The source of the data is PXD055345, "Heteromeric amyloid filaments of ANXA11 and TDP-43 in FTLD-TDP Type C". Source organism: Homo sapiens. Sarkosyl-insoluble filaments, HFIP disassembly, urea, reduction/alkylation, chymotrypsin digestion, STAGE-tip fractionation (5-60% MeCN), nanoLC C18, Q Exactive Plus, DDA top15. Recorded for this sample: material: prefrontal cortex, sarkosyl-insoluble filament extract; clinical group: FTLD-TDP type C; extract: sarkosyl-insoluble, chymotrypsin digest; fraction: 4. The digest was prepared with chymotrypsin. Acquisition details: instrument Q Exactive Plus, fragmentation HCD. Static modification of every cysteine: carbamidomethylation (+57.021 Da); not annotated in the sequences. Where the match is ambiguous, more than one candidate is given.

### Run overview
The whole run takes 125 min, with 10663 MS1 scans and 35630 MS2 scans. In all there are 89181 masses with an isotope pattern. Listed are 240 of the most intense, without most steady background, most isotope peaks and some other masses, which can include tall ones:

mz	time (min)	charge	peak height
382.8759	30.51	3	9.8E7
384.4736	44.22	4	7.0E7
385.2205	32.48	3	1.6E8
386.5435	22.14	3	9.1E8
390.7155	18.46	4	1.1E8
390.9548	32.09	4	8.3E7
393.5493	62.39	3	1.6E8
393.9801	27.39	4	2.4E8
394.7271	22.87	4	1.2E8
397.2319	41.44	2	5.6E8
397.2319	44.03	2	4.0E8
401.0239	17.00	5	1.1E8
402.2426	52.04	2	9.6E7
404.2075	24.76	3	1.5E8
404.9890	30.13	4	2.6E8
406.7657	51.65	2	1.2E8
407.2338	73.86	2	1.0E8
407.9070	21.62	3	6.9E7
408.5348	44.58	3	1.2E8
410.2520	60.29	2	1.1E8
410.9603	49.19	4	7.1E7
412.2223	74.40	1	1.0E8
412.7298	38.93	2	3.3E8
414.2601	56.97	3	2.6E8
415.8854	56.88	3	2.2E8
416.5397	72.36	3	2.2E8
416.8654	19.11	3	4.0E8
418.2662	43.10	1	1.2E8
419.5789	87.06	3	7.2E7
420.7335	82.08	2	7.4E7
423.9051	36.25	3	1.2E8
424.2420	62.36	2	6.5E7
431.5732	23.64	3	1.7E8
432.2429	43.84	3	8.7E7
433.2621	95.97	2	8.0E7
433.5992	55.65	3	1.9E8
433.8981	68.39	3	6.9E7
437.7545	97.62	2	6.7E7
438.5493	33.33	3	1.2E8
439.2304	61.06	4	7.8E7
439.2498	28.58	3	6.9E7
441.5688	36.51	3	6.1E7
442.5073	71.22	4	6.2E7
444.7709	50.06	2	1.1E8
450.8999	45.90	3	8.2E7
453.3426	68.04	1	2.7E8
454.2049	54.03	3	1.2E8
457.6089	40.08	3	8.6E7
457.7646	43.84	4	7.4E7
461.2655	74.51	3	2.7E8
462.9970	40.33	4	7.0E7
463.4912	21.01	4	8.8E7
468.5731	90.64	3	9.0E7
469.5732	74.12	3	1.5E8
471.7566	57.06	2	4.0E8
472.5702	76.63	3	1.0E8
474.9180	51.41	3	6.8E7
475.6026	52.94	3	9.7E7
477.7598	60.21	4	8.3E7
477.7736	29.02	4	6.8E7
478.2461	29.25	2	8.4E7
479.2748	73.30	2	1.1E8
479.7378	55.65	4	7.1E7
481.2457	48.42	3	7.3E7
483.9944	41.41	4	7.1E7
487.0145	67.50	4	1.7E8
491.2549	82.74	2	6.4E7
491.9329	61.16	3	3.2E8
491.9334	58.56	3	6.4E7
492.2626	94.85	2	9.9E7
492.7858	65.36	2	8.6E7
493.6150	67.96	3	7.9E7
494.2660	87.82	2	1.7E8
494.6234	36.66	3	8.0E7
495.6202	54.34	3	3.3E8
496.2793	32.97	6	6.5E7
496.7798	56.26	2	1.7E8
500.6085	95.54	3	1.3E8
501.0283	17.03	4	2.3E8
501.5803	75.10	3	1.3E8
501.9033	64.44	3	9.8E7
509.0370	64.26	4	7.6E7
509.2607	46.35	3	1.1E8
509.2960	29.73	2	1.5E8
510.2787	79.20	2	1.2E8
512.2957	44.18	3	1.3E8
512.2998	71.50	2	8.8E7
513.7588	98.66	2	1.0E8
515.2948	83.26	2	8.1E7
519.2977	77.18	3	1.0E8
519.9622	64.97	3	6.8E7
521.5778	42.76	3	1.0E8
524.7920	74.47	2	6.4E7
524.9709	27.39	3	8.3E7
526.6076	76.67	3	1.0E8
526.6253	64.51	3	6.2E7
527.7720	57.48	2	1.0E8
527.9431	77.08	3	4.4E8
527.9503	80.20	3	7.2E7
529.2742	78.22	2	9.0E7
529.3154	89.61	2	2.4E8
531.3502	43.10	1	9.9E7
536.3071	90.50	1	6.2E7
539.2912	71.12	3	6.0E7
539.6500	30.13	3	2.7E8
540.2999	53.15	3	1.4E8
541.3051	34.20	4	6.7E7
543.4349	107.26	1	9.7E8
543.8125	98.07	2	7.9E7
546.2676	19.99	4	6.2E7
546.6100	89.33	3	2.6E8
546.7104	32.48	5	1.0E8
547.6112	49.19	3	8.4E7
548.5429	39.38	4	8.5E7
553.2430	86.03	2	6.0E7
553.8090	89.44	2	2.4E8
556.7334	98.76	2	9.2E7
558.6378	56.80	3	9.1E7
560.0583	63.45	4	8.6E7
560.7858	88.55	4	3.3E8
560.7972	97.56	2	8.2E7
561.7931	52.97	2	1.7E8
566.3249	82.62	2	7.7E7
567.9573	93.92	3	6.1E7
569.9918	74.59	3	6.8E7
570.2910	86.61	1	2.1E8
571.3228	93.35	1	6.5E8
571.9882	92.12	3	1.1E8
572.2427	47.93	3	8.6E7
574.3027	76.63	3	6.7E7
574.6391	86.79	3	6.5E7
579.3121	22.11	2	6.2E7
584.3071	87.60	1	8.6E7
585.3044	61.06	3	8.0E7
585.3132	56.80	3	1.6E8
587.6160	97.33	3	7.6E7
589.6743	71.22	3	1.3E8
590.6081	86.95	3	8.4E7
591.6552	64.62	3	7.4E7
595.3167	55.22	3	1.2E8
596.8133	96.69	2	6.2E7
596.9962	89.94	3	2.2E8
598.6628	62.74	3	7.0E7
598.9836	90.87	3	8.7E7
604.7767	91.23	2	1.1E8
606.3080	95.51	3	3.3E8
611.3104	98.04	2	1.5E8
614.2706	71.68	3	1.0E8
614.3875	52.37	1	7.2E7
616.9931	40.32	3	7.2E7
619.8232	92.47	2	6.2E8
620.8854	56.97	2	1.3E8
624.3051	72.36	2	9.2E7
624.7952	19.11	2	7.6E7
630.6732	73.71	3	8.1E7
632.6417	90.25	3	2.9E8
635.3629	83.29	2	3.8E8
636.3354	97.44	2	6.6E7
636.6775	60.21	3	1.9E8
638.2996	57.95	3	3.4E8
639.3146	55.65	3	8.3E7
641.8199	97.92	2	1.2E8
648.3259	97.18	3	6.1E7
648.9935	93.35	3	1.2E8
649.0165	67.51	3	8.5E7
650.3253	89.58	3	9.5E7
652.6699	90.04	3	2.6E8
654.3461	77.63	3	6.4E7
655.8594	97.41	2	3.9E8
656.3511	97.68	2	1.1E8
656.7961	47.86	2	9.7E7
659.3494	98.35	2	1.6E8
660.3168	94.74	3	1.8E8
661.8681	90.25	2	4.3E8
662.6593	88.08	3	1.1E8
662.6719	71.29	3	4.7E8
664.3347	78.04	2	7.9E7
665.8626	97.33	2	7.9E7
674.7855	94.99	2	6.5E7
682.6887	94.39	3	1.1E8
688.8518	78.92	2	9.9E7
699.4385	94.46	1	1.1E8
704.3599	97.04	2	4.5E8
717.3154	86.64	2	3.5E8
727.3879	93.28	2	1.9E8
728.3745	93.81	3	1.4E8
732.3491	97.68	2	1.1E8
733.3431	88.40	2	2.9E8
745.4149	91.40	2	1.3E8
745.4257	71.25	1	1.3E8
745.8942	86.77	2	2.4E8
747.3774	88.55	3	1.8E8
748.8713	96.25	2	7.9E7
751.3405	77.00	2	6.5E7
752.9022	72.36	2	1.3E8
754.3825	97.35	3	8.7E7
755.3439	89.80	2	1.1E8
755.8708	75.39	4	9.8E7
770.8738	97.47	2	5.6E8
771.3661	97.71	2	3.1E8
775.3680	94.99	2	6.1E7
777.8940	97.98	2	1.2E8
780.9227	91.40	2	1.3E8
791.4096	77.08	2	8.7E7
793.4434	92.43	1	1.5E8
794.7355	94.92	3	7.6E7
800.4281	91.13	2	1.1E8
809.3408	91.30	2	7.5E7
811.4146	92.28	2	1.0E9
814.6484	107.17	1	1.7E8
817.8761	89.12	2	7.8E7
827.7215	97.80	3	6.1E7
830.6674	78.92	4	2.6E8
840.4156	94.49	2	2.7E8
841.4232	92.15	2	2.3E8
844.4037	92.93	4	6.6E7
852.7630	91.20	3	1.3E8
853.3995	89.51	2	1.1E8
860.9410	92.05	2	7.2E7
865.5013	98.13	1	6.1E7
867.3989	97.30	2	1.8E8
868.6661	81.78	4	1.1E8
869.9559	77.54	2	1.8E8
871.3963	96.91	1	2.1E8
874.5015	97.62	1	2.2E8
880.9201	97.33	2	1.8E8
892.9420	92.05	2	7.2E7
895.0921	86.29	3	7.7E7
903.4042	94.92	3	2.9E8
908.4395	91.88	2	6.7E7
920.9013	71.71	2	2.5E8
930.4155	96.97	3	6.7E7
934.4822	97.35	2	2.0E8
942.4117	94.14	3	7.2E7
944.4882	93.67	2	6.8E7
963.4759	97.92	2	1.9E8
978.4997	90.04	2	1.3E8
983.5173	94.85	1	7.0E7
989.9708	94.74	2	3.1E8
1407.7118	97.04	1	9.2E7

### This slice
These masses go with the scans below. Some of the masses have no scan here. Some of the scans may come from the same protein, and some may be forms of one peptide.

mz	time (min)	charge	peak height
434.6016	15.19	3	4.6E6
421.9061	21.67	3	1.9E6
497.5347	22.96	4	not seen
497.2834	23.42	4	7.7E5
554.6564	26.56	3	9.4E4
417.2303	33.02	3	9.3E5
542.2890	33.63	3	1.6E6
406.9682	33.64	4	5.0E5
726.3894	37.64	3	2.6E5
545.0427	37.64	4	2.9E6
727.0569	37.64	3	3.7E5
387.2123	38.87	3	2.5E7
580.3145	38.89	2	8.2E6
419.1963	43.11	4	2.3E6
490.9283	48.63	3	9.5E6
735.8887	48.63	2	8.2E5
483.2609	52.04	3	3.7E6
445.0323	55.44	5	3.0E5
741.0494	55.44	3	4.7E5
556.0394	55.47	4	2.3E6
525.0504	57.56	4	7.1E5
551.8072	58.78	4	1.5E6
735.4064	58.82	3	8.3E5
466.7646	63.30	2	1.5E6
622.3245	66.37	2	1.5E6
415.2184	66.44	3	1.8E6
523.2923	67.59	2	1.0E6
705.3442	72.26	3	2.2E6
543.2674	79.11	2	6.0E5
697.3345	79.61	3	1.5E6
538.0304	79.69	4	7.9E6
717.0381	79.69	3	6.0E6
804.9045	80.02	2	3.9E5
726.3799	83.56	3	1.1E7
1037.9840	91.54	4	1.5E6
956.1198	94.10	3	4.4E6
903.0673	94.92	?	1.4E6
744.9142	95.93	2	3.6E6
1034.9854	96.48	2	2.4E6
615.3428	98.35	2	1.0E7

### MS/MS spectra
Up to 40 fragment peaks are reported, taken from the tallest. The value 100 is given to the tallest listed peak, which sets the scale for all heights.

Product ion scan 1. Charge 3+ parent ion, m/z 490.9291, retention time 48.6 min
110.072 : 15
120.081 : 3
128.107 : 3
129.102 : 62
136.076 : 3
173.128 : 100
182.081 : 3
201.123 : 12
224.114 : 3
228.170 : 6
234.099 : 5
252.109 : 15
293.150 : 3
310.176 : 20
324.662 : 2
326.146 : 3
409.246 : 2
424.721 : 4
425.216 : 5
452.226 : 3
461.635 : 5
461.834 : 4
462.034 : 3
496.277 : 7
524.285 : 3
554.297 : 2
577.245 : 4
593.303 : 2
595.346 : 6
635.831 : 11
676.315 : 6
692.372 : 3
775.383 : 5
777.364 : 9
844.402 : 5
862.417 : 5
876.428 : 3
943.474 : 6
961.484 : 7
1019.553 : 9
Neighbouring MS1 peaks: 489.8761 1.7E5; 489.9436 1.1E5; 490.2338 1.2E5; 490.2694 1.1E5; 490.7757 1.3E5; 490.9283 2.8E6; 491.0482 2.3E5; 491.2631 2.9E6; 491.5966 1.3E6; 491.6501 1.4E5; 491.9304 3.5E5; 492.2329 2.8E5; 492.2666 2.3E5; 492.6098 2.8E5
Putative IDs: {"SLGGHPNNVVSVKY": 0.99}
Protein: Kinesin-like protein KIF21A (KIF21A, Q7Z4S6)
Marked peaks: 110.072 imm(H); 136.076 imm(Y); 173.128 a2; 182.081 y1; 201.123 b2; 228.170 int. VK; 252.109 int. GGH; 293.150 y2-NH3; 310.176 y2; 326.146 int. PNN; 409.246 y3; 425.216 int. PNNV; 452.226 b5; 496.277 y4; 524.285 int. PNNVV; 595.346 y5; 635.831 y12++; 692.372 y13++; 777.364 b8; 876.428 b9; 1019.553 y9

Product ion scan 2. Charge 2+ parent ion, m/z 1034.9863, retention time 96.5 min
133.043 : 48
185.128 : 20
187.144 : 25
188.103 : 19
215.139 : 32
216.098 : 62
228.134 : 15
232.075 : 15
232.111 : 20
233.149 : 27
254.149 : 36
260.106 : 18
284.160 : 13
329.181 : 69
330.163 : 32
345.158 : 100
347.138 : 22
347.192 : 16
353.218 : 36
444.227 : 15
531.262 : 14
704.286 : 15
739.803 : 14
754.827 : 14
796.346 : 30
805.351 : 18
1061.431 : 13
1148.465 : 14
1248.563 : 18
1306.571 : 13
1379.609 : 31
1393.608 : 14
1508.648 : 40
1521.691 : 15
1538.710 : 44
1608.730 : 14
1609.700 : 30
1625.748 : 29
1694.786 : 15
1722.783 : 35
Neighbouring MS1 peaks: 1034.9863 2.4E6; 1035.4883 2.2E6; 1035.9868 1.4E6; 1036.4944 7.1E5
Putative IDs: {"IACVSPSDRDFMETLNTL": 0.99}
Protein: Kinesin-like protein KIF21A (KIF21A, Q7Z4S6) (or a close relative)
Marked peaks: 133.043 imm(C(cam)); 185.128 b2; 188.103 int. NT-CO; 215.139 y2-H2O; 216.098 int. NT; 228.134 int. LN; 232.075 int. AC; 232.111 int. CV-CO; 233.149 y2; 260.106 int. CV; 284.160 int. VSP; 329.181 y3-H2O; 330.163 y3-NH3; 345.158 b3; 347.138 int. CVS; 347.192 y3; 444.227 b4; 531.262 b5; 754.827 b13++; 796.346 b14-H2O++; 805.351 b14++; 1248.563 b11; 1379.609 b12; 1508.648 b13; 1521.691 y13-NH3; 1538.710 y13; 1608.730 y14-NH3; 1609.700 b14; 1625.748 y14; 1694.786 a15; 1722.783 b15

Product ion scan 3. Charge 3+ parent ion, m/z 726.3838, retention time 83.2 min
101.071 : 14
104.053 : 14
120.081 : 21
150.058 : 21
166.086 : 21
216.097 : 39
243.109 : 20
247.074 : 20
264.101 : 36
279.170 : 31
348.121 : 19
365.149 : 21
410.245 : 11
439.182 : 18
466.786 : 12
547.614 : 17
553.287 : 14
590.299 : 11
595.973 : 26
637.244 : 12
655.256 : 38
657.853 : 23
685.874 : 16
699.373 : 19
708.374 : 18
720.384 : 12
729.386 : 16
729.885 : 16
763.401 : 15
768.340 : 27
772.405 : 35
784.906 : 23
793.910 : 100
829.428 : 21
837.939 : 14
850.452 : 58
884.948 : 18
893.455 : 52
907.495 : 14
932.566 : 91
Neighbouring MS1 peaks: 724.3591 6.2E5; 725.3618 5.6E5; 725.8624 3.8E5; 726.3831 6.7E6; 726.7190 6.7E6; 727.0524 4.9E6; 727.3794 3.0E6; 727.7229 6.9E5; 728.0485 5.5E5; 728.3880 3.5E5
Putative IDs: {"EGRLKQTEITSATQNQLLF": 0.90, "KLIQHAQIPPEDSEIITNM": 0.05}
Another sequence also explains some of the peaks.
Protein: Kinesin-like protein KIF21A (KIF21A, Q7Z4S6)
Marked peaks (top candidate): 101.071 imm(Q); 120.081 imm(F); 166.086 y1; 279.170 y2; 657.853 b12++; 699.373 b13-H2O++; 708.374 b13++; 720.384 p-H2O+++; 763.401 b14-H2O++; 772.405 b14++; 829.428 b15++; 884.948 b16-NH3++; 893.455 b16++

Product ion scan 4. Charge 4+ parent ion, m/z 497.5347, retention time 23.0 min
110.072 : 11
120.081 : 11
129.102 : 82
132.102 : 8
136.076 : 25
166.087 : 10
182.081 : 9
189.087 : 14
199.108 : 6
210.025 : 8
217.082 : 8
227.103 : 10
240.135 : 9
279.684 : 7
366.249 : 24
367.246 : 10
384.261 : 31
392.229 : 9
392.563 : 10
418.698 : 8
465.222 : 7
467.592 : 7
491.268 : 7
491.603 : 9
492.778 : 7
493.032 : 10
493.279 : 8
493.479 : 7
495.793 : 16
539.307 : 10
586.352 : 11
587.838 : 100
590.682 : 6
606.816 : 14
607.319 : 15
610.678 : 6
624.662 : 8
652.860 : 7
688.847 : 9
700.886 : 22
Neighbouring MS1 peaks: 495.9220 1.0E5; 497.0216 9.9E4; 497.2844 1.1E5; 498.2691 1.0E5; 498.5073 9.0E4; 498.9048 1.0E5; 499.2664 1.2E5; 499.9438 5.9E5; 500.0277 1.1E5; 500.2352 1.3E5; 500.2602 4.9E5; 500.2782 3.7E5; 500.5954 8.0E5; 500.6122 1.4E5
Putative IDs: {"SEKKIPEPSPVTRRKAY via the M+1 peak": 0.90}
Protein: Kinesin-like protein KIF21A (KIF21A, Q7Z4S6)
Marked peaks: 136.076 imm(Y); 182.081 y1; 189.087 a2; 199.108 int. PE-CO; 217.082 b2; 227.103 int. PE; 392.229 y10+++; 392.563 y10+++ iso1; 467.592 y12+++; 492.778 p-H2O++++; 493.032 p-NH3++++; 493.279 p-NH3++++ iso1; 495.793 y8++; 539.307 y9++; 586.352 b5; 587.838 y10++; 590.682 y15+++; 700.886 y12++

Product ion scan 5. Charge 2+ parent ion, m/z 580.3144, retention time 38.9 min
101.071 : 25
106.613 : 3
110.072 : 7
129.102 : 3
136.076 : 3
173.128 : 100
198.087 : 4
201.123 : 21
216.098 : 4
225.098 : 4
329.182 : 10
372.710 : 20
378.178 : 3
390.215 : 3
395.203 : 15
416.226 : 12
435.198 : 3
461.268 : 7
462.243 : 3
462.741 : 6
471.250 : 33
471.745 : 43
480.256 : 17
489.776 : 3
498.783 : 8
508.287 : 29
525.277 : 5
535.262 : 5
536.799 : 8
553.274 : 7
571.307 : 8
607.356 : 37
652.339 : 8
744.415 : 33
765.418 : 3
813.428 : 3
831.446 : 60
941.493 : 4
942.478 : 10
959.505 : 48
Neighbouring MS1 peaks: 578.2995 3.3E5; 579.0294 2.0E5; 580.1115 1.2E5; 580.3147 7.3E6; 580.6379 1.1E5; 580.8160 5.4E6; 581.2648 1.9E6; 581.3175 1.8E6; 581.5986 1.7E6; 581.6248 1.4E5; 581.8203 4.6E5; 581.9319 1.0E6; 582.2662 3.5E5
Putative IDs: {"SIQSHVIRGY": 0.99}
Protein: Pyridoxal kinase (PDXK, O00764)
Marked peaks: 101.071 imm(Q); 110.072 imm(H); 136.076 imm(Y); 173.128 a2; 198.087 int. QS-H2O; 201.123 b2; 216.098 int. QS; 225.098 int. SH; 329.182 b3; 372.710 y6++; 378.178 y3-NH3; 395.203 y3; 416.226 y7++; 461.268 b8++; 471.250 y8-H2O++; 471.745 y8-NH3++; 480.256 y8++; 489.776 b9++; 508.287 y4; 525.277 a5; 535.262 b5-H2O; 536.799 y9++; 553.274 b5; 571.307 p-H2O++; 607.356 y5; 652.339 b6; 744.415 y6; 765.418 b7; 813.428 y7-H2O; 831.446 y7; 941.493 y8-H2O; 942.478 y8-NH3; 959.505 y8

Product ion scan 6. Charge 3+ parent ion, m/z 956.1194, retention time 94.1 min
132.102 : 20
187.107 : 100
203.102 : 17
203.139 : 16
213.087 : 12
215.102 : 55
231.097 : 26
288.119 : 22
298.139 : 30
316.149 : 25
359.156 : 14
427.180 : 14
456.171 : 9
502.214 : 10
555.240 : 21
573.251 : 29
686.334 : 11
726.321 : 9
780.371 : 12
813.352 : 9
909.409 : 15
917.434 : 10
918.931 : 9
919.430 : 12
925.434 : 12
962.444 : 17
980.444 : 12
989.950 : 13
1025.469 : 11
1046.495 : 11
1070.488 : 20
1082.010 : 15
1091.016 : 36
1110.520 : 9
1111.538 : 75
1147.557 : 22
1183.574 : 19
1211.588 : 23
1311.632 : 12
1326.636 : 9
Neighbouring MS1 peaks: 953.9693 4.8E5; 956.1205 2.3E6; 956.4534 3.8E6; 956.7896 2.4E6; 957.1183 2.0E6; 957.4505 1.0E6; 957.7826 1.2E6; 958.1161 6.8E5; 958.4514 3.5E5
Putative IDs: {"DVTEGALGTVSPTHNFEPPHYDGIEAL": 0.99}
Protein: Kinesin-like protein KIF21A (KIF21A, Q7Z4S6)
Marked peaks: 132.102 y1; 187.107 a2; 203.102 int. TE-CO; 203.139 y2; 213.087 int. TE-H2O; 215.102 b2; 231.097 int. TE; 288.119 int. TEG; 298.139 b3-H2O; 316.149 b3; 359.156 int. TEGA; 427.180 b4-H2O; 502.214 b5; 555.240 b6-H2O; 573.251 b6; 686.334 b7; 726.321 int. PTHNFE; 780.371 y7; 917.434 y8; 918.931 y16++; 919.430 y16++ iso1; 962.444 y17++; 1082.010 y20-H2O++; 1091.016 y20++; 1111.538 y10; 1147.557 y21++; 1211.588 y23++; 1326.636 y25++

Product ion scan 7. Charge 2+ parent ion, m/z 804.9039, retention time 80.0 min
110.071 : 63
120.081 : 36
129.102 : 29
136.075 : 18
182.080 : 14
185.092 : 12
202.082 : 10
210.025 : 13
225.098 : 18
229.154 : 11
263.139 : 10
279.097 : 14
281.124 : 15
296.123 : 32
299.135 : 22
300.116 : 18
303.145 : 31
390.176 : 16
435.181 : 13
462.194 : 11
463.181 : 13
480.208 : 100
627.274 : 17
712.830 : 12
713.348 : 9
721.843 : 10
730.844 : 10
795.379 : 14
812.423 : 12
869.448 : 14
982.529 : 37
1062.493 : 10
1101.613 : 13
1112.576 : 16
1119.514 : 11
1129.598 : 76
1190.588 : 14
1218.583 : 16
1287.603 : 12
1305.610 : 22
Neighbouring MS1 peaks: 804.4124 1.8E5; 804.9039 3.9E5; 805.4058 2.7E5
Putative IDs: {"KGEVNGQVGLFPSNY": 0.99}
Protein: Intersectin-1 (ITSN1, Q15811)
Marked peaks: 120.081 imm(F); 136.075 imm(Y); 182.080 y1; 185.092 int. PS; 202.082 int. SN; 279.097 y2-NH3; 281.124 int. PSN-H2O; 296.123 y2; 299.135 int. PSN; 462.194 y4-H2O; 463.181 y4-NH3; 480.208 y4; 627.274 y5; 713.348 b7; 812.423 b8; 869.448 b9; 982.529 b10; 1112.576 b11-NH3; 1129.598 b11

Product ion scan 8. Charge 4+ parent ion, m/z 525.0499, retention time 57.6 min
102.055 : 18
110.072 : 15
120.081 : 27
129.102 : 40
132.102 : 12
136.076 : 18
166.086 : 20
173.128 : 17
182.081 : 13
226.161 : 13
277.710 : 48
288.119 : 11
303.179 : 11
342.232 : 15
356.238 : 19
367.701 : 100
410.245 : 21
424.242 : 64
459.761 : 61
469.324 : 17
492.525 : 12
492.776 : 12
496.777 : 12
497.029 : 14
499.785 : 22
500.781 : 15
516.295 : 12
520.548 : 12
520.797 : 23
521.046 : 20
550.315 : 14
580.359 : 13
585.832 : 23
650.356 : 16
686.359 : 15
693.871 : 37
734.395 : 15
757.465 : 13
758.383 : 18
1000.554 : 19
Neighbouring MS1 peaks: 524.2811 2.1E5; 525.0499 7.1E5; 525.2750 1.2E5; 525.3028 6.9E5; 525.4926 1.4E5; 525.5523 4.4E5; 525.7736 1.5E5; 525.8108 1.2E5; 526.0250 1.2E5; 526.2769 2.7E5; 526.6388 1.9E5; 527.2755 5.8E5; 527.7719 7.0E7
Putative IDs: {"RAKLLESEAVNENLRKNL": 0.99}
Protein: Kinesin-like protein KIF21A (KIF21A, Q7Z4S6)
Marked peaks: 102.055 imm(E); 132.102 y1; 226.161 b4-H2O++; 288.119 int. SEA; 356.238 b3; 469.324 b4; 499.785 b9++; 500.781 y8++; 520.548 p-H2O++++; 520.797 p-NH3++++; 521.046 p-NH3++++ iso1; 550.315 y9++; 585.832 y10++; 650.356 y11++; 693.871 y12++; 757.465 y6; 1000.554 y8

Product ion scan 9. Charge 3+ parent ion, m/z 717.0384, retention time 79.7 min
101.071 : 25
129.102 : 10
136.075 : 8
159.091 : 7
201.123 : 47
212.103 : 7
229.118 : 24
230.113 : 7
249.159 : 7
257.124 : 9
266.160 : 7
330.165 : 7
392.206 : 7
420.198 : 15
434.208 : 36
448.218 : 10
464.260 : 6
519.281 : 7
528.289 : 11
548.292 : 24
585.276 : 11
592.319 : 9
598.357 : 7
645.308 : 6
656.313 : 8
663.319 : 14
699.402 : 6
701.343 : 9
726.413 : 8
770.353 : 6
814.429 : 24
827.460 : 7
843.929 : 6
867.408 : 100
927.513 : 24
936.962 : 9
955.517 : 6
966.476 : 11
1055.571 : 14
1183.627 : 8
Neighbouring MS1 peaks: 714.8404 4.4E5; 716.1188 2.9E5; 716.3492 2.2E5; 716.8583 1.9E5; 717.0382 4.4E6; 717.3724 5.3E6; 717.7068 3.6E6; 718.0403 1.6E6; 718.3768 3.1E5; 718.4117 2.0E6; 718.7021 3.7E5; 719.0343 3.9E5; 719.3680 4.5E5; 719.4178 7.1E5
Putative IDs: {"DLTQKDLLQQVPNAHKDW": 0.99}
Protein: Kinesin-like protein KIF21A (KIF21A, Q7Z4S6)
Marked peaks: 101.071 imm(Q); 159.091 imm(W); 201.123 a2; 212.103 int. PN; 229.118 b2; 230.113 int. TQ; 257.124 int. QQ; 266.160 int. HK; 330.165 b3; 420.198 int. PNAH; 434.208 y7++; 448.218 y3; 464.260 b8++; 519.281 b9-H2O++; 528.289 b9++; 548.292 int. PNAHK; 585.276 y4; 592.319 b10++; 656.313 y5; 663.319 int. PNAHKD; 701.343 b6; 770.353 y6; 814.429 b7; 867.408 y7; 927.513 b8; 966.476 y8; 1055.571 b9; 1183.627 b10

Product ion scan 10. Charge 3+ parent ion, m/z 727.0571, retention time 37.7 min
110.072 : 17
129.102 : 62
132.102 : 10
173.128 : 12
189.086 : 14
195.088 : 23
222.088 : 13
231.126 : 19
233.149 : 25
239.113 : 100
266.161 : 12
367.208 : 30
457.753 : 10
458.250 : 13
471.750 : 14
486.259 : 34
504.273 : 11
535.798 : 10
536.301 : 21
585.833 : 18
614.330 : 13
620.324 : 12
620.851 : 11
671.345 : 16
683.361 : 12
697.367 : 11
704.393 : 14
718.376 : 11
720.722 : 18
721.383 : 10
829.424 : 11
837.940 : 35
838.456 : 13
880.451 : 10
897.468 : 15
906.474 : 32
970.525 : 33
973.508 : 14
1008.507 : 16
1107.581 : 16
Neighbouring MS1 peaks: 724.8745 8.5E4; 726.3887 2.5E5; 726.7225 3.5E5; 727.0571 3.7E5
Putative IDs: {"THKHPNNLKVACEKTVSTL via the M+2 peak": 0.95}
Protein: Pyridoxal kinase (PDXK, O00764)
Marked peaks: 110.072 imm(H); 132.102 y1; 189.086 int. ST; 233.149 y2; 239.113 b2; 266.161 int. HK; 367.208 b3; 471.750 b8++; 486.259 b4-H2O; 504.273 b4; 535.798 b9++; 536.301 b9++ iso1; 620.851 b11++; 720.722 p-NH3+++; 829.424 b14++; 897.468 y16-NH3++; 1008.507 y9; 1107.581 y10

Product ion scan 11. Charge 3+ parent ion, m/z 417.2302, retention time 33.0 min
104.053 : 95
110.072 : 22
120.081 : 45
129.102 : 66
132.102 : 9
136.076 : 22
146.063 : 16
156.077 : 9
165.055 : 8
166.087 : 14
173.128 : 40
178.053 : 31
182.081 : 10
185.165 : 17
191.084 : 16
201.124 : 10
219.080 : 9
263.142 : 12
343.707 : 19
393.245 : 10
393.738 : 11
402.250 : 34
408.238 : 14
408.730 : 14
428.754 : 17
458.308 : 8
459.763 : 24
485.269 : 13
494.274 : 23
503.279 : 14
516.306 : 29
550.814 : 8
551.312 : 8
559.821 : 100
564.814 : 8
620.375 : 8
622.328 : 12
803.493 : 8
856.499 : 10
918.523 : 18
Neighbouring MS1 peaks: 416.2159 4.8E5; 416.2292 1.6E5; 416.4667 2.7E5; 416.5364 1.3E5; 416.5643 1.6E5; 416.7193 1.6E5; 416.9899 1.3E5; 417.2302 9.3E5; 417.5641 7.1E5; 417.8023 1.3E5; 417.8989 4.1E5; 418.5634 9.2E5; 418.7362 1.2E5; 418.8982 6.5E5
Putative IDs: {"MSIDQRKKML": 0.98}
Protein: Small ribosomal subunit protein uS15m (MRPS15, P82914)
Marked peaks: 104.053 imm(M); 132.102 y1; 173.128 int. SI-CO; 191.084 a2; 201.124 int. SI; 219.080 b2; 263.142 y2; 393.738 y6-NH3++; 402.250 y6++; 459.763 y7++; 485.269 b8-H2O++; 494.274 b8++; 516.306 y8++; 550.814 y9-H2O++; 551.312 y9-NH3++; 559.821 y9++; 803.493 y6; 918.523 y7

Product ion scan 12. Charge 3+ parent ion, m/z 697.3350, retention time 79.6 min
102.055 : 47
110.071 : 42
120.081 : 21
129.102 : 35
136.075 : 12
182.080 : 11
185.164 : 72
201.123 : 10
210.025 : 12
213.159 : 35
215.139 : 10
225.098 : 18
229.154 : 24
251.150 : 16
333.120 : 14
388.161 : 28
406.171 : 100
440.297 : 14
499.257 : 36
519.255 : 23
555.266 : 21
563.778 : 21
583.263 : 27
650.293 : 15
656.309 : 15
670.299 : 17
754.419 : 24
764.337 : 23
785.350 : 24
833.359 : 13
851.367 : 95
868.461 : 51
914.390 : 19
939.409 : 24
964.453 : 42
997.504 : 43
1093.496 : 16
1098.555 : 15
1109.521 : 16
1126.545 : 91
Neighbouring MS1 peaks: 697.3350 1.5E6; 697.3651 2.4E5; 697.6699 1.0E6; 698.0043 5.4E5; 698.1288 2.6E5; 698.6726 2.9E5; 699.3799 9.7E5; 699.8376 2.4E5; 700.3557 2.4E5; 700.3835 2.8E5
Putative IDs: {"VLARAGEGNEEISNMIHSY": 0.99}
Protein: Kinesin-like protein KIF21A (KIF21A, Q7Z4S6)
Marked peaks: 102.055 imm(E); 110.071 imm(H); 136.075 imm(Y); 182.080 y1; 185.164 a2; 201.123 int. IS; 213.159 b2; 225.098 int. HS; 251.150 int. IH; 333.120 int. SNM; 388.161 y3-H2O; 406.171 y3; 440.297 b4; 499.257 b10++; 519.255 y4; 555.266 b11-NH3++; 563.778 b11++; 650.293 y5; 754.419 b8; 764.337 y6; 833.359 y7-H2O; 851.367 y7; 868.461 b9; 964.453 y8; 997.504 b10; 1093.496 y9; 1098.555 a11; 1109.521 b11-NH3; 1126.545 b11

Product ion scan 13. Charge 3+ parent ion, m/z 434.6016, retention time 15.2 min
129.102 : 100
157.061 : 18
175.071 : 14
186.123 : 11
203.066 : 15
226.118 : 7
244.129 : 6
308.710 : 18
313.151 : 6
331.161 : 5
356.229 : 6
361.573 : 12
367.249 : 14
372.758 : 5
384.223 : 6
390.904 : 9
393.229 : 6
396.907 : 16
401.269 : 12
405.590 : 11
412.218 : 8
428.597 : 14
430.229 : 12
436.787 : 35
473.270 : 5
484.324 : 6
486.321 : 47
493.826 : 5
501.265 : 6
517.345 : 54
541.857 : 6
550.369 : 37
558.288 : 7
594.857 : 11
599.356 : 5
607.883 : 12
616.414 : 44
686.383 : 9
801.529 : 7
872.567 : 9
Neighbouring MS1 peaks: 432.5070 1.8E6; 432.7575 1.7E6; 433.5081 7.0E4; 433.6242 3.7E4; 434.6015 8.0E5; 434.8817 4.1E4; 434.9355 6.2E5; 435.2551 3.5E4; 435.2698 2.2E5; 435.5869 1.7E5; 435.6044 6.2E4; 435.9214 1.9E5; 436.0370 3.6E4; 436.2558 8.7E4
Putative IDs: {"SDKVAGKVTRKL": 0.99}
Protein: Kinesin-like protein KIF21A (KIF21A, Q7Z4S6)
Marked peaks: 175.071 a2; 186.123 int. GK; 203.066 b2; 244.129 int. DK; 308.710 y5++; 313.151 b3-H2O; 331.161 b3; 356.229 int. KVAG; 367.249 y10+++; 372.758 y6++; 384.223 b8-H2O++; 393.229 b8++; 401.269 y7++; 405.590 y11+++; 412.218 b4-H2O; 428.597 p-H2O+++; 430.229 b4; 436.787 y8++; 473.270 a5; 486.321 y9++; 501.265 b5; 517.345 y4; 541.857 y10-NH3++; 550.369 y10++; 558.288 b6; 607.883 y11++; 616.414 y5; 686.383 b7; 801.529 y7; 872.567 y8

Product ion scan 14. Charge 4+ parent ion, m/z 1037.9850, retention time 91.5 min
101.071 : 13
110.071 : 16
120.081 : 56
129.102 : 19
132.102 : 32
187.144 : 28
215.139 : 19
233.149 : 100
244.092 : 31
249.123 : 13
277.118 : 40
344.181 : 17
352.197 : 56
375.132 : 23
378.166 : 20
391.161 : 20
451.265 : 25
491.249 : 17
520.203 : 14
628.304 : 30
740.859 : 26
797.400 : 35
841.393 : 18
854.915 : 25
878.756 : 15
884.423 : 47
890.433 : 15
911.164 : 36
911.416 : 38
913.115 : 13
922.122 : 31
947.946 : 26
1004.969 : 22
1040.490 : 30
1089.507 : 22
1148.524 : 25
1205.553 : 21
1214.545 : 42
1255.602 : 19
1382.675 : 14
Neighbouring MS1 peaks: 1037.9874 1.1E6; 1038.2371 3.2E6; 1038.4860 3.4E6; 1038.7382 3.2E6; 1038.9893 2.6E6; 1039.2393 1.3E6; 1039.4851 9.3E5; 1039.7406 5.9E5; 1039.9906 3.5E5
Putative IDs: {"TIHVCQTRVCPQIDADNATDNKIISESAQMNEFETL": 0.99}
Protein: Kinesin-like protein KIF21A (KIF21A, Q7Z4S6)
Marked peaks: 101.071 imm(Q); 110.071 imm(H); 120.081 imm(F); 132.102 y1; 187.144 a2; 215.139 b2; 233.149 y2; 244.092 int. NE; 249.123 int. EF-CO; 277.118 int. EF; 344.181 y3-H2O; 352.197 b3; 375.132 int. MNE; 378.166 int. FET; 391.161 int. NEF; 451.265 b4; 491.249 y4-H2O; 520.203 int. NEFE; 628.304 b10++; 740.859 b12++; 797.400 b13++; 854.915 b14++; 884.423 b23+++; 890.433 b15++; 922.122 b24+++; 947.946 b16++; 1004.969 b17++; 1040.490 b18++; 1148.524 b20++; 1205.553 b21++; 1255.602 b10; 1382.675 b24++

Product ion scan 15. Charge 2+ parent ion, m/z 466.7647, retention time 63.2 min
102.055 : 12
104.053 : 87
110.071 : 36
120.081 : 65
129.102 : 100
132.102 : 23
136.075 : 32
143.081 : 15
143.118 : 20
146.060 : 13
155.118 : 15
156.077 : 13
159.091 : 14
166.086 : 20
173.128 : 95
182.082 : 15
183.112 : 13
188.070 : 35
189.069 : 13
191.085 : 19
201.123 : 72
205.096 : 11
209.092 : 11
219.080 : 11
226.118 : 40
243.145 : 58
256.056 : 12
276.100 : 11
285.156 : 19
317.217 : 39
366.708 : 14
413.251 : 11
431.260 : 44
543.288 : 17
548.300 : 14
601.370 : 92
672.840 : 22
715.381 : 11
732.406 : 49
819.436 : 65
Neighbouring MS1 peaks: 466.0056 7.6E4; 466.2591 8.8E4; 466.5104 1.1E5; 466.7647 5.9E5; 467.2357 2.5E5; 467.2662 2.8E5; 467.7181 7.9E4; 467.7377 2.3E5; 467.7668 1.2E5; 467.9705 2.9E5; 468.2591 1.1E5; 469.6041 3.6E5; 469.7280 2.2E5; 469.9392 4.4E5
Putative IDs: {"LSMGINKGL": 0.99}
Protein: Kinesin-like protein KIF21A (KIF21A, Q7Z4S6)
Marked peaks: 104.053 imm(M); 132.102 y1; 173.128 a2; 183.112 b2-H2O; 189.069 int. MG; 191.085 int. SM-CO; 201.123 b2; 219.080 int. SM; 243.145 int. NK; 276.100 int. SMG; 285.156 int. GIN; 317.217 y3; 366.708 y7++; 413.251 y4-H2O; 431.260 y4; 601.370 y6; 715.381 y7-NH3; 732.406 y7; 819.436 y8

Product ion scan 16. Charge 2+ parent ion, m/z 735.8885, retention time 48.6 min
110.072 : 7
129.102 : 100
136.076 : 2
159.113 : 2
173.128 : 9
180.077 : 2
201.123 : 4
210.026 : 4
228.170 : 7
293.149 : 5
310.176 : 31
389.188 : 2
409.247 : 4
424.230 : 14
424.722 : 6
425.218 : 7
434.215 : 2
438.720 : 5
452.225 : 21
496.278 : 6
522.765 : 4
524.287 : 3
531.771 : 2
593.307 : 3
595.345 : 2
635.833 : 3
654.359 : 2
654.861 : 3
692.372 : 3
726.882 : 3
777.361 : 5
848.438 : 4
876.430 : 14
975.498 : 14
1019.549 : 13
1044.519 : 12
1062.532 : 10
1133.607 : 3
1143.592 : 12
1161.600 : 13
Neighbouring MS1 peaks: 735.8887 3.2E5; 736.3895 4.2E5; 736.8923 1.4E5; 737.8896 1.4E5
The same neutral mass as scan 1, in a different charge state and at about the same time. The peaks in common include scan 1's b9, y2, y3, y4, y5, y9, y12++ and y13++.
Putative IDs: {"SLGGHPNNVVSVKY": 0.99}
Protein: Kinesin-like protein KIF21A (KIF21A, Q7Z4S6)
Marked peaks: 110.072 imm(H); 136.076 imm(Y); 173.128 a2; 201.123 b2; 228.170 int. VK; 293.149 y2-NH3; 310.176 y2; 389.188 b8++; 409.247 y3; 424.230 a5; 434.215 b5-H2O; 438.720 b9++; 452.225 b5; 496.278 y4; 522.765 b11-H2O++; 531.771 b11++; 595.345 y5; 635.833 y12++; 692.372 y13++; 726.882 p-H2O++; 777.361 b8; 848.438 a9; 876.430 b9; 975.498 b10; 1019.549 y9; 1044.519 b11-H2O; 1062.532 b11; 1133.607 a12; 1143.592 b12-H2O; 1161.600 b12

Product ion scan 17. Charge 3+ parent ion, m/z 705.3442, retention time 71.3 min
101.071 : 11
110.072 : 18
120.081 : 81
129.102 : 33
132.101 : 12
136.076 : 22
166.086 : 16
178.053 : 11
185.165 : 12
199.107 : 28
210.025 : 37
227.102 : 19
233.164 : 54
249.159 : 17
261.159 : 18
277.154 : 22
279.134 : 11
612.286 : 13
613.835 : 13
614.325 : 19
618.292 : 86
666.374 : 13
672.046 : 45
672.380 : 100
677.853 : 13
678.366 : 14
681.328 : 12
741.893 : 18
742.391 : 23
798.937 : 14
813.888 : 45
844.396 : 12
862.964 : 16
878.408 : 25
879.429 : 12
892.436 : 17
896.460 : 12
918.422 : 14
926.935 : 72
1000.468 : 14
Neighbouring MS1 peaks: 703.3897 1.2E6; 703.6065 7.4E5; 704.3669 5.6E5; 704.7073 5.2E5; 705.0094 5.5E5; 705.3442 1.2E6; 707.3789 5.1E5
Putative IDs: unassigned

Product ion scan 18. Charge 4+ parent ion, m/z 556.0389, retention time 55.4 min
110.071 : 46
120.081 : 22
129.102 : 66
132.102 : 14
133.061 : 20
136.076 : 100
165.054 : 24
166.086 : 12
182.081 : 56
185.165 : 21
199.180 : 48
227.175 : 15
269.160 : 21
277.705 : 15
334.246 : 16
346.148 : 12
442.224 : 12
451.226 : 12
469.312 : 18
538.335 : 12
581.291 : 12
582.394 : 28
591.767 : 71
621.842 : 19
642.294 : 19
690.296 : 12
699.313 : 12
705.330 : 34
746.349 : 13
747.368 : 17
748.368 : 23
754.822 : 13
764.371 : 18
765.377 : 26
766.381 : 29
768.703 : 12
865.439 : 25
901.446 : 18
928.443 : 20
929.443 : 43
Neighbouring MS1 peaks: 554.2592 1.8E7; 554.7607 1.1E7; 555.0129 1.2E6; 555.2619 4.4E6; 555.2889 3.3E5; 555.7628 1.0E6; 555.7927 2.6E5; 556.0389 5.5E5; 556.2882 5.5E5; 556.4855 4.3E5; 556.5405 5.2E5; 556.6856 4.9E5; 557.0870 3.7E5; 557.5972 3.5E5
Putative IDs: {"IIKNILENTPENHPDHSHL": 0.99}
Protein: Intersectin-1 (ITSN1, Q15811)
Marked peaks: 110.071 imm(H); 132.102 y1; 199.180 a2; 227.175 b2; 269.160 y2; 469.312 b4; 582.394 b5; 591.767 y10++; 642.294 y11++; 699.313 y12++; 705.330 y6; 754.822 y13-H2O++

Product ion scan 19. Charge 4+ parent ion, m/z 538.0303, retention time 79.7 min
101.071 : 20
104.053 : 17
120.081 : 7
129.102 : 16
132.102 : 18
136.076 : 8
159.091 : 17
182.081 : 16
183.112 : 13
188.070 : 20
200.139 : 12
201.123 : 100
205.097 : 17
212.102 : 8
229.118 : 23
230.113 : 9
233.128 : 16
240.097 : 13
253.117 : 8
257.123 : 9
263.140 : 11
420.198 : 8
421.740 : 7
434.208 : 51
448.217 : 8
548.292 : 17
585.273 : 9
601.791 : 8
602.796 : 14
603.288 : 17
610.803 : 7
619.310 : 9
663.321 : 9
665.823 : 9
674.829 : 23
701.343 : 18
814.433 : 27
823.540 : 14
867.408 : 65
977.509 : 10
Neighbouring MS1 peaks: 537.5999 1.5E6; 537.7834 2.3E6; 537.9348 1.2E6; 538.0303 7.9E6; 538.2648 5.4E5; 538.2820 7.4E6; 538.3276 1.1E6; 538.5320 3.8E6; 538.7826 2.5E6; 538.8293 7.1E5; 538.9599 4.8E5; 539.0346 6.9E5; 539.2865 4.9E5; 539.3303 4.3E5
Same neutral mass as scan 9, in a different charge state and at about the same time. The peaks in common include that scan's b2, b6, b7, y3, y4, y7 and y7++.
Putative IDs: {"DLTQKDLLQQVPNAHKDW": 0.90}
Protein: Kinesin-like protein KIF21A (KIF21A, Q7Z4S6)
Marked peaks: 101.071 imm(Q); 159.091 imm(W); 201.123 a2; 205.097 y1; 212.102 int. PN; 229.118 b2; 230.113 int. TQ; 257.123 int. QQ; 420.198 int. PNAH; 434.208 y7++; 448.217 y3; 548.292 int. PNAHK; 585.273 y4; 602.796 y10-H2O++; 603.288 y10-NH3++; 663.321 int. PNAHKD; 701.343 b6; 814.433 b7; 867.408 y7

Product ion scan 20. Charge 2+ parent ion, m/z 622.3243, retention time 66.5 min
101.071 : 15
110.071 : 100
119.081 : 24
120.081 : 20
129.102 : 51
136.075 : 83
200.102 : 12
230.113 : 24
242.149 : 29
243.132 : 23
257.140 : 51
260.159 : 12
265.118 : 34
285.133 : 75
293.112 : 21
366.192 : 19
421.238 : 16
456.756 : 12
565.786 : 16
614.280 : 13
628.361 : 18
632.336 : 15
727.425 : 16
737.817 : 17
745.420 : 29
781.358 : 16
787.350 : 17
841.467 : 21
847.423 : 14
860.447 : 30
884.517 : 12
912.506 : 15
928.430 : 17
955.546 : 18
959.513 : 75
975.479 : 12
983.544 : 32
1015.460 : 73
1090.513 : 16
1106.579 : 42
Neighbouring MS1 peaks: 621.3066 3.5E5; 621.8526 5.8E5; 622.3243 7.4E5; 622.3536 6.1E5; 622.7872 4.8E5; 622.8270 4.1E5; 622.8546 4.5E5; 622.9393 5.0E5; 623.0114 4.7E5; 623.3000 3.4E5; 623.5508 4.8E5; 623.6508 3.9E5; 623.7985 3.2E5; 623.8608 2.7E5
Putative IDs: {"HFVDLAGSERL": 0.99}
Protein: Kinesin-like protein KIF21A (KIF21A, Q7Z4S6) (or a close relative)
Marked peaks: 110.071 imm(H); 120.081 imm(F); 242.149 int. LAG; 257.140 a2; 285.133 b2; 366.192 b3-H2O; 632.336 y6; 745.420 y7; 860.447 y8; 959.513 y9; 1106.579 y10

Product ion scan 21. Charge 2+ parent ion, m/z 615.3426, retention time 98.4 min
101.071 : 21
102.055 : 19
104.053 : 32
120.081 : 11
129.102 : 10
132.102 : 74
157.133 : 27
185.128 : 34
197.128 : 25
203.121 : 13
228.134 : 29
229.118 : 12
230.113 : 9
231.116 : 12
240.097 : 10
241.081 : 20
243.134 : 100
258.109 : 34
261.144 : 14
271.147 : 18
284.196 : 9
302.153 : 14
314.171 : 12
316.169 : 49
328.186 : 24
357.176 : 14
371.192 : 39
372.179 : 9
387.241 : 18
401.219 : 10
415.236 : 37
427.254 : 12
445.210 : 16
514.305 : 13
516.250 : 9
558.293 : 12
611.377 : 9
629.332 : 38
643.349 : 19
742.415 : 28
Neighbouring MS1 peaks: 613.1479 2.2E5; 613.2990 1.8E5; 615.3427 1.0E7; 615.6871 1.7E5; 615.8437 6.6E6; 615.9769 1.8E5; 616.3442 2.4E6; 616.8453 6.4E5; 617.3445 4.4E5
Putative IDs: {"LAMVVDIVQEL": 0.99}
Protein: Pyridoxal kinase (PDXK, O00764)
Marked peaks: 101.071 imm(Q); 102.055 imm(E); 104.053 imm(M); 132.102 y1; 157.133 a2; 185.128 b2; 203.121 int. MV-CO; 228.134 int. VQ; 229.118 int. DI; 230.113 int. QE-CO; 231.116 int. MV; 240.097 int. QE-H2O; 243.134 y2-H2O; 258.109 int. QE; 261.144 y2; 302.153 int. AMV; 314.171 int. VVD; 316.169 b3; 328.186 int. VDI; 357.176 int. VQE; 371.192 y3-H2O; 372.179 y3-NH3; 387.241 a4; 401.219 int. AMVV; 415.236 b4; 427.254 int. VVDI; 445.210 int. MVVD; 514.305 b5; 629.332 b6; 742.415 b7

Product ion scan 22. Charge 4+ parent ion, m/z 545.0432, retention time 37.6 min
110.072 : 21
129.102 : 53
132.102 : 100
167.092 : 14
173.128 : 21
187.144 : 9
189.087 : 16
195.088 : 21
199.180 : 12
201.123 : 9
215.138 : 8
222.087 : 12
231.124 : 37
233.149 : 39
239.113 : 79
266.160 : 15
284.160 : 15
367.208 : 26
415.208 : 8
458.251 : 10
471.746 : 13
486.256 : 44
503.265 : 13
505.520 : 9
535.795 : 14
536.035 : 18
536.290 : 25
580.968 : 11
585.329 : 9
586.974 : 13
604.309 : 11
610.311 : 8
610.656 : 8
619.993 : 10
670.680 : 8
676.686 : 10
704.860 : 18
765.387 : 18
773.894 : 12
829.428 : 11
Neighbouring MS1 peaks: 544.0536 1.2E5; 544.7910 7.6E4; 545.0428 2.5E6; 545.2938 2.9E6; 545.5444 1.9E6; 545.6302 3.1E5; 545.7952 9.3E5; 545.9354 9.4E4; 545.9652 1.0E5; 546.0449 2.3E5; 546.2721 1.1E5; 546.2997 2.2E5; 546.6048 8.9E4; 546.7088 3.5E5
Putative IDs: {"THKHPNNLKVACEKTVSTL": 0.99}
Protein: Pyridoxal kinase (PDXK, O00764)
Marked peaks: 110.072 imm(H); 132.102 y1; 173.128 int. TV-CO; 189.087 int. ST; 201.123 int. TV; 215.138 y2-H2O; 233.149 y2; 239.113 b2; 266.160 int. HK; 367.208 b3; 415.208 b7++; 471.746 b8++; 486.256 b4-H2O; 535.795 b9++; 585.329 b10++; 586.974 b15+++; 604.309 y16+++; 619.993 b16+++; 765.387 b13++; 829.428 b14++

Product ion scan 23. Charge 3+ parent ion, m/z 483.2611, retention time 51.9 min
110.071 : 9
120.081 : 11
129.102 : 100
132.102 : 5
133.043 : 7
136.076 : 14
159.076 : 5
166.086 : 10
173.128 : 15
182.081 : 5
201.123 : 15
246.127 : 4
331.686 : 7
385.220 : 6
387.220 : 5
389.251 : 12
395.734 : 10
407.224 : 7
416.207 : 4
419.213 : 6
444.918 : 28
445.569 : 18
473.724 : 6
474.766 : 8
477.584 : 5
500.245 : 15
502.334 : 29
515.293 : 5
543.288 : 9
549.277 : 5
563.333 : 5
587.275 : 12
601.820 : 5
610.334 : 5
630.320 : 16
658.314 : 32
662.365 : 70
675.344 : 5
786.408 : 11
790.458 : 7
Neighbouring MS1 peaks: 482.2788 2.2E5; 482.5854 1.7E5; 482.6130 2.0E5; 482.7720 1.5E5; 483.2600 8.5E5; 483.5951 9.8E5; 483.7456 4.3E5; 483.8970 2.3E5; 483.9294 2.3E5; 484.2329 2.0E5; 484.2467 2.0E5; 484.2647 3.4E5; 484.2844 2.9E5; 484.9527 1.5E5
Putative IDs: {"DIRDSAKCIRTL": 0.99}
Protein: Kinesin-like protein KIF21A (KIF21A, Q7Z4S6) (or a close relative)
Marked peaks: 132.102 y1; 133.043 imm(C(cam)); 159.076 int. SA; 201.123 a2; 331.686 y5++; 385.220 b3; 387.220 y6-NH3++; 389.251 y3; 395.734 y6++; 407.224 y10+++; 444.918 y11+++; 473.724 b8++; 474.766 y8++; 477.584 p-NH3+++; 500.245 b4; 502.334 y4; 587.275 b5; 601.820 y10-NH3++; 610.334 y10++; 630.320 a6; 658.314 b6; 662.365 y5; 786.408 b7; 790.458 y6

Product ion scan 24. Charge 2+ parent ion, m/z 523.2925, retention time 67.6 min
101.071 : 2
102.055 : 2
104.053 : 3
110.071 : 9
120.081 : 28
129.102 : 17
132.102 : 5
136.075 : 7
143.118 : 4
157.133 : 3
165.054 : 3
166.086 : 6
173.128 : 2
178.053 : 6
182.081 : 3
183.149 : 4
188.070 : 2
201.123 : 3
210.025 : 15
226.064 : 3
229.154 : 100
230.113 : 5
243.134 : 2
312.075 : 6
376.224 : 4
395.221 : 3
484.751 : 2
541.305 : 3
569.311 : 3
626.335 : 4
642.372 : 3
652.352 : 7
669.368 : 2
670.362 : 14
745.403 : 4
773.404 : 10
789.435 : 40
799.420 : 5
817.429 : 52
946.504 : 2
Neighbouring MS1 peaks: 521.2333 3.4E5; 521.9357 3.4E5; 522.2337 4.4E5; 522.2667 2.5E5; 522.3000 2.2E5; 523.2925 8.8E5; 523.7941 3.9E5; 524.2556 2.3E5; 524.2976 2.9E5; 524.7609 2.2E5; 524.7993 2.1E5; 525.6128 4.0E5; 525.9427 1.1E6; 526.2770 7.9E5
Putative IDs: {"VGNRAATFPL": 0.99}
Protein: Pyridoxal kinase (PDXK, O00764)
Marked peaks: 120.081 imm(F); 129.102 a2; 132.102 y1; 229.154 y2; 376.224 y3; 569.311 b6; 652.352 b7-H2O; 670.362 b7; 789.435 a8; 799.420 b8-H2O; 817.429 b8; 946.504 y9

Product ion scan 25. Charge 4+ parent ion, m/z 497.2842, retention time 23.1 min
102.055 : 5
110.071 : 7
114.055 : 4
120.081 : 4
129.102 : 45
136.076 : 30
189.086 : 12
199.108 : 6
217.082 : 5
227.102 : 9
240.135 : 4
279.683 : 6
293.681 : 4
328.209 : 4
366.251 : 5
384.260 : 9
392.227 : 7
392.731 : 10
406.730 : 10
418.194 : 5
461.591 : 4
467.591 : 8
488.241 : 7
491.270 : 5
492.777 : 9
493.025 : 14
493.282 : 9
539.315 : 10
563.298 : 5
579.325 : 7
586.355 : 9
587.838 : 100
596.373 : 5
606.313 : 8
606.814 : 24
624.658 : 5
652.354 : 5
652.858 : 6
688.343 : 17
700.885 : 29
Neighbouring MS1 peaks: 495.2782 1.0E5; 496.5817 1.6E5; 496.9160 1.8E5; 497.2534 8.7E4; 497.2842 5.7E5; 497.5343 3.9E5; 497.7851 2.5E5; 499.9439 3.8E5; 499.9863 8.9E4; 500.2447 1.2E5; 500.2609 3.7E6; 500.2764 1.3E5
Putative IDs: {"SEKKIPEPSPVTRRKAY": 0.90}
Protein: Kinesin-like protein KIF21A (KIF21A, Q7Z4S6)
Marked peaks: 102.055 imm(E); 136.076 imm(Y); 189.086 a2; 199.108 int. PE-CO; 217.082 b2; 227.102 int. PE; 293.681 b5++; 392.227 y10+++; 406.730 b7++; 467.591 y12+++; 492.777 p-H2O++++; 493.025 p-NH3++++; 539.315 y9++; 579.325 y10-NH3++; 586.355 b5; 587.838 y10++; 652.354 y11++; 652.858 y11++ iso1; 700.885 y12++

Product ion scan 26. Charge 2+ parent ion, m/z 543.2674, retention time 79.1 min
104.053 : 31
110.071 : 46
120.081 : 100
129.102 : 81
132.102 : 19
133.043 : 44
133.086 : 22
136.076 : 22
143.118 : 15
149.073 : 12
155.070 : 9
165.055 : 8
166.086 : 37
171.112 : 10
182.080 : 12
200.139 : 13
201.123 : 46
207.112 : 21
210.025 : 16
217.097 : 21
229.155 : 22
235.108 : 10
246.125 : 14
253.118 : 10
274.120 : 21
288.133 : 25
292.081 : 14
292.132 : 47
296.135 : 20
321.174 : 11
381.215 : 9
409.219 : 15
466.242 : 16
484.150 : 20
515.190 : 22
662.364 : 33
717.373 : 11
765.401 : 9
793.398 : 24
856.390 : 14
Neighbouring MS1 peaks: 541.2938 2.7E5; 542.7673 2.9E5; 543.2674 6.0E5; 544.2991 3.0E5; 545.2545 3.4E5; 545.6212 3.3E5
Putative IDs: {"TGHLGPVMCL via the M+1 peak": 0.90, "TGHIGPVMCL via the M+1 peak": 0.05}
The sequence fits with Ile and with Leu.
Protein: Kinesin-like protein KIF21A (KIF21A, Q7Z4S6) (or a close relative)
Marked peaks (top candidate): 104.053 imm(M); 110.071 imm(H); 132.102 y1; 133.043 imm(C(cam)); 274.120 y2-H2O; 292.132 y2; 296.135 b3; 409.219 b4; 466.242 b5; 662.364 b7; 765.401 a8; 793.398 b8

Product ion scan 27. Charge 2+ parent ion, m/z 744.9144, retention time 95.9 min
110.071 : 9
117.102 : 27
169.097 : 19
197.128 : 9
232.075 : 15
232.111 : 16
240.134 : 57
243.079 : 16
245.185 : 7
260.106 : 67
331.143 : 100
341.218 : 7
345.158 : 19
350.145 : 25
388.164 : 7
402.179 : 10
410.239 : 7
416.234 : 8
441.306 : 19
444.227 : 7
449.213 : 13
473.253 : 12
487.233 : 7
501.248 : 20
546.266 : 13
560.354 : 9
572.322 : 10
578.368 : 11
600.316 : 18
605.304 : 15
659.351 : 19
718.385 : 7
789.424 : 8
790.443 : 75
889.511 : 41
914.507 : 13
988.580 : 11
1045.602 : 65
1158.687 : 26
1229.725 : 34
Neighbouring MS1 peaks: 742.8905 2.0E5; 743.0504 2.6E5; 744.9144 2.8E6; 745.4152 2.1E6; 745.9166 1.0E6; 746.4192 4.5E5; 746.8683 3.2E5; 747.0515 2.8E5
Putative IDs: {"VCALGVVPDHPVLL": 0.99}
Protein: Kinesin-like protein KIF21A (KIF21A, Q7Z4S6)
Marked peaks: 110.071 imm(H); 197.128 int. VP; 232.075 int. CA; 232.111 a2; 245.185 y2; 260.106 b2; 331.143 b3; 341.218 int. ALGV; 345.158 int. CAL; 350.145 int. PDH; 402.179 int. CALG; 416.234 a4; 441.306 y4; 444.227 b4; 449.213 int. VPDH; 473.253 a5; 501.248 b5; 546.266 int. PDHPV; 572.322 a6; 578.368 y5; 600.316 b6; 659.351 int. PDHPVL; 790.443 y7; 889.511 y8; 988.580 y9; 1045.602 y10; 1158.687 y11; 1229.725 y12

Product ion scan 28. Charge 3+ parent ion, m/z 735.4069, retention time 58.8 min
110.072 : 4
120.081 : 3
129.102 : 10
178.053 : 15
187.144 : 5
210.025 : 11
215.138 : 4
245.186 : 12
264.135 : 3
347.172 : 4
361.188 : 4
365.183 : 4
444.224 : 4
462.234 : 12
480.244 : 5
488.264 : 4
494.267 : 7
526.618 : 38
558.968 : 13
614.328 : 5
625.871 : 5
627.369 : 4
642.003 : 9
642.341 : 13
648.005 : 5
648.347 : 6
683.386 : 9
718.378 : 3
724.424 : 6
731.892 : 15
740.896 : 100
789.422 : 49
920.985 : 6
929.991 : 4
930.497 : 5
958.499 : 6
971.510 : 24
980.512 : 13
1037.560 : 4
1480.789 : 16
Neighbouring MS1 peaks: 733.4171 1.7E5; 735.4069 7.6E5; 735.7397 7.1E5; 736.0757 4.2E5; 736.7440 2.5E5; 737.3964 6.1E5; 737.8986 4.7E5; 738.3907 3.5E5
Putative IDs: {"VVRKPAQSRLDDDPPPSTLL": 0.90}
Protein: Small ribosomal subunit protein uS15m (MRPS15, P82914)
Marked peaks: 187.144 int. TL-CO; 215.138 int. TL; 245.186 y2; 480.244 int. PPPST; 625.871 b11++; 627.369 y6; 683.386 b12++; 724.424 y7; 731.892 b13-H2O++; 740.896 b13++; 789.422 b14++; 920.985 b17-H2O++; 929.991 b17++; 930.497 b17++ iso1; 971.510 b18-H2O++; 980.512 b18++; 1480.789 b13

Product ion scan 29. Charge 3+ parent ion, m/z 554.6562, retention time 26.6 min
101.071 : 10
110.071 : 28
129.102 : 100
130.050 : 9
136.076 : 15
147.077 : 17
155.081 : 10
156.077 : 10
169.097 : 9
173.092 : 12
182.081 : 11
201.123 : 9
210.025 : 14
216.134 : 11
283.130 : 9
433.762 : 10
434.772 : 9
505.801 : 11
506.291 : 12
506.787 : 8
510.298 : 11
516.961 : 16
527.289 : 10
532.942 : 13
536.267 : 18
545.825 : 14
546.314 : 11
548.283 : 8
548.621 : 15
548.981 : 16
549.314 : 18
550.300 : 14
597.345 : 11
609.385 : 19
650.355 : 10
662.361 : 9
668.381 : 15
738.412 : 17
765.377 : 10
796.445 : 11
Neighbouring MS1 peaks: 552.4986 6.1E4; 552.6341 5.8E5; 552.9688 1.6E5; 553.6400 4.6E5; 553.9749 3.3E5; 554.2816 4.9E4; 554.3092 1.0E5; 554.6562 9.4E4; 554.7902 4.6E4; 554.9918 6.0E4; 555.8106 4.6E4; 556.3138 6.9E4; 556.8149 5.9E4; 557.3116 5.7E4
Putative IDs: {"QRLQAAQKEHARLL": 0.90}
Protein: Kinesin-like protein KIF21A (KIF21A, Q7Z4S6)
Marked peaks: 101.071 a1; 110.071 imm(H); 433.762 y7++; 527.289 b9++; 548.981 p-NH3+++; 549.314 p-NH3+++ iso1; 597.345 b5; 609.385 y5; 668.381 b6; 738.412 y6; 796.445 b7

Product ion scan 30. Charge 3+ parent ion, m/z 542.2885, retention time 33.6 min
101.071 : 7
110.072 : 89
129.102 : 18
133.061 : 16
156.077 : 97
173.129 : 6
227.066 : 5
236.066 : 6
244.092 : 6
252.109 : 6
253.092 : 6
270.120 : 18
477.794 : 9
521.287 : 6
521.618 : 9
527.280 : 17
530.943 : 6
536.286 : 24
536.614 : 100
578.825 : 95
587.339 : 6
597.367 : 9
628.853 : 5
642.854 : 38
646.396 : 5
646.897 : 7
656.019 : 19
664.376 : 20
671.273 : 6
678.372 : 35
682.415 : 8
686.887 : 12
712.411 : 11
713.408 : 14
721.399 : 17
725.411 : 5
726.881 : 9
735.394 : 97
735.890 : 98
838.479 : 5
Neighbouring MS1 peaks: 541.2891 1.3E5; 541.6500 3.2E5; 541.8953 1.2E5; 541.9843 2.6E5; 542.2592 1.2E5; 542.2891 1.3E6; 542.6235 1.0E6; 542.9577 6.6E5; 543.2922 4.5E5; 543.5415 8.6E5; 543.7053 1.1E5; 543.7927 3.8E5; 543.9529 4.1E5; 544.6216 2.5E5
Putative IDs: {"RSRITQLVSDQANH": 0.90}
Protein: Kinesin-like protein KIF21A (KIF21A, Q7Z4S6)
Marked peaks: 101.071 imm(Q); 110.072 imm(H); 156.077 y1; 244.092 int. DQ; 252.109 y2-H2O; 253.092 y2-NH3; 270.120 y2; 477.794 b8++; 536.286 p-H2O+++; 536.614 p-NH3+++; 578.825 b10++; 642.854 b11++; 671.273 y6; 678.372 b12++; 725.411 b6-NH3; 726.881 b13-NH3++; 735.394 b13++; 735.890 b13++ iso1

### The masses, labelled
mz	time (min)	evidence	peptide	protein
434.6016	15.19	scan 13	SDKVAGKVTRKL	KIF21A
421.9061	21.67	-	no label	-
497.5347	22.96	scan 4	SEKKIPEPSPVTRRKAY via the M+1 peak	KIF21A
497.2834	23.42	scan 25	SEKKIPEPSPVTRRKAY	KIF21A
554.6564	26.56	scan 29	QRLQAAQKEHARLL	KIF21A
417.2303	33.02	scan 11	MSIDQRKKML	MRPS15
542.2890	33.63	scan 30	RSRITQLVSDQANH	KIF21A
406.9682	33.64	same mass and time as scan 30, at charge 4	RSRITQLVSDQANH	KIF21A
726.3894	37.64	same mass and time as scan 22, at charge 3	THKHPNNLKVACEKTVSTL	PDXK
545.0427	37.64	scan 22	THKHPNNLKVACEKTVSTL	PDXK
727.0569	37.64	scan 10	THKHPNNLKVACEKTVSTL via the M+2 peak	PDXK
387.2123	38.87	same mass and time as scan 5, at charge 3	SIQSHVIRGY	PDXK
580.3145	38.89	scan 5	SIQSHVIRGY	PDXK
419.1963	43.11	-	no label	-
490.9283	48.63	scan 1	SLGGHPNNVVSVKY	KIF21A
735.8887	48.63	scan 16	SLGGHPNNVVSVKY	KIF21A
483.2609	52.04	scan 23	DIRDSAKCIRTL	KIF21A (or a close relative)
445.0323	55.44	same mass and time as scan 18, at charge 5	IIKNILENTPENHPDHSHL	ITSN1
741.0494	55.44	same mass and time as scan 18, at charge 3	IIKNILENTPENHPDHSHL	ITSN1
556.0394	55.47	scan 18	IIKNILENTPENHPDHSHL	ITSN1
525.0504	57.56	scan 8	RAKLLESEAVNENLRKNL	KIF21A
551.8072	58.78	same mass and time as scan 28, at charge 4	VVRKPAQSRLDDDPPPSTLL	MRPS15
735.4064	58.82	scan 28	VVRKPAQSRLDDDPPPSTLL	MRPS15
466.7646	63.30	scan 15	LSMGINKGL	KIF21A
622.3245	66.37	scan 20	HFVDLAGSERL	KIF21A (or a close relative)
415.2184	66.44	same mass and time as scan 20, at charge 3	HFVDLAGSERL	KIF21A (or a close relative)
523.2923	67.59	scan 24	VGNRAATFPL	PDXK
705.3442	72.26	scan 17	no label	-
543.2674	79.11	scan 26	TGHLGPVMCL via the M+1 peak	KIF21A (or a close relative)
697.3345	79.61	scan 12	VLARAGEGNEEISNMIHSY	KIF21A
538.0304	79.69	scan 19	DLTQKDLLQQVPNAHKDW	KIF21A
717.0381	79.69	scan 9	DLTQKDLLQQVPNAHKDW	KIF21A
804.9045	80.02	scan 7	KGEVNGQVGLFPSNY	ITSN1
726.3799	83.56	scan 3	EGRLKQTEITSATQNQLLF	KIF21A
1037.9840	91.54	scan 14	TIHVCQTRVCPQIDADNATDNKIISESAQMNEFETL	KIF21A
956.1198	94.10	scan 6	DVTEGALGTVSPTHNFEPPHYDGIEAL	KIF21A
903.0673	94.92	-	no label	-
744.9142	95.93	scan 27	VCALGVVPDHPVLL	KIF21A
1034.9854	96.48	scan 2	IACVSPSDRDFMETLNTL	KIF21A (or a close relative)
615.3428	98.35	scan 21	LAMVVDIVQEL	PDXK

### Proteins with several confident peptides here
- Scans 1, 2, 3, 4, 6, 8, 9, 12, 13, 14, 15, 16, 19, 20, 23, 25, 26, 27, 29 and 30: 17 peptides of Kinesin-like protein KIF21A (KIF21A, Q7Z4S6). These scans cover residues 231-266, 271-281, 345-362, 450-482, 490-507, 733-746, 841-852, 1045-1053, 1066-1084, 1231-1247, 1382-1395, 1414-1425, 1489-1498, 1523-1549 and 1569-1600 of its 1674 residues. 4 of the peptides could also come from a close relative.
- Scans 5, 10, 21, 22 and 24: 4 peptides of Pyridoxal kinase (PDXK, O00764). These scans cover residues 9-28, 91-101 and 245-263 of its 312 residues.
- Scans 7 and 18: 2 peptides of Intersectin-1 (ITSN1, Q15811). These scans cover residues 1194-1208 and 1388-1406 of its 1721 residues.
- Scans 11 and 28: 2 peptides of Small ribosomal subunit protein uS15m (MRPS15, P82914). These scans cover residues 54-73 and 158-167 of its 257 residues.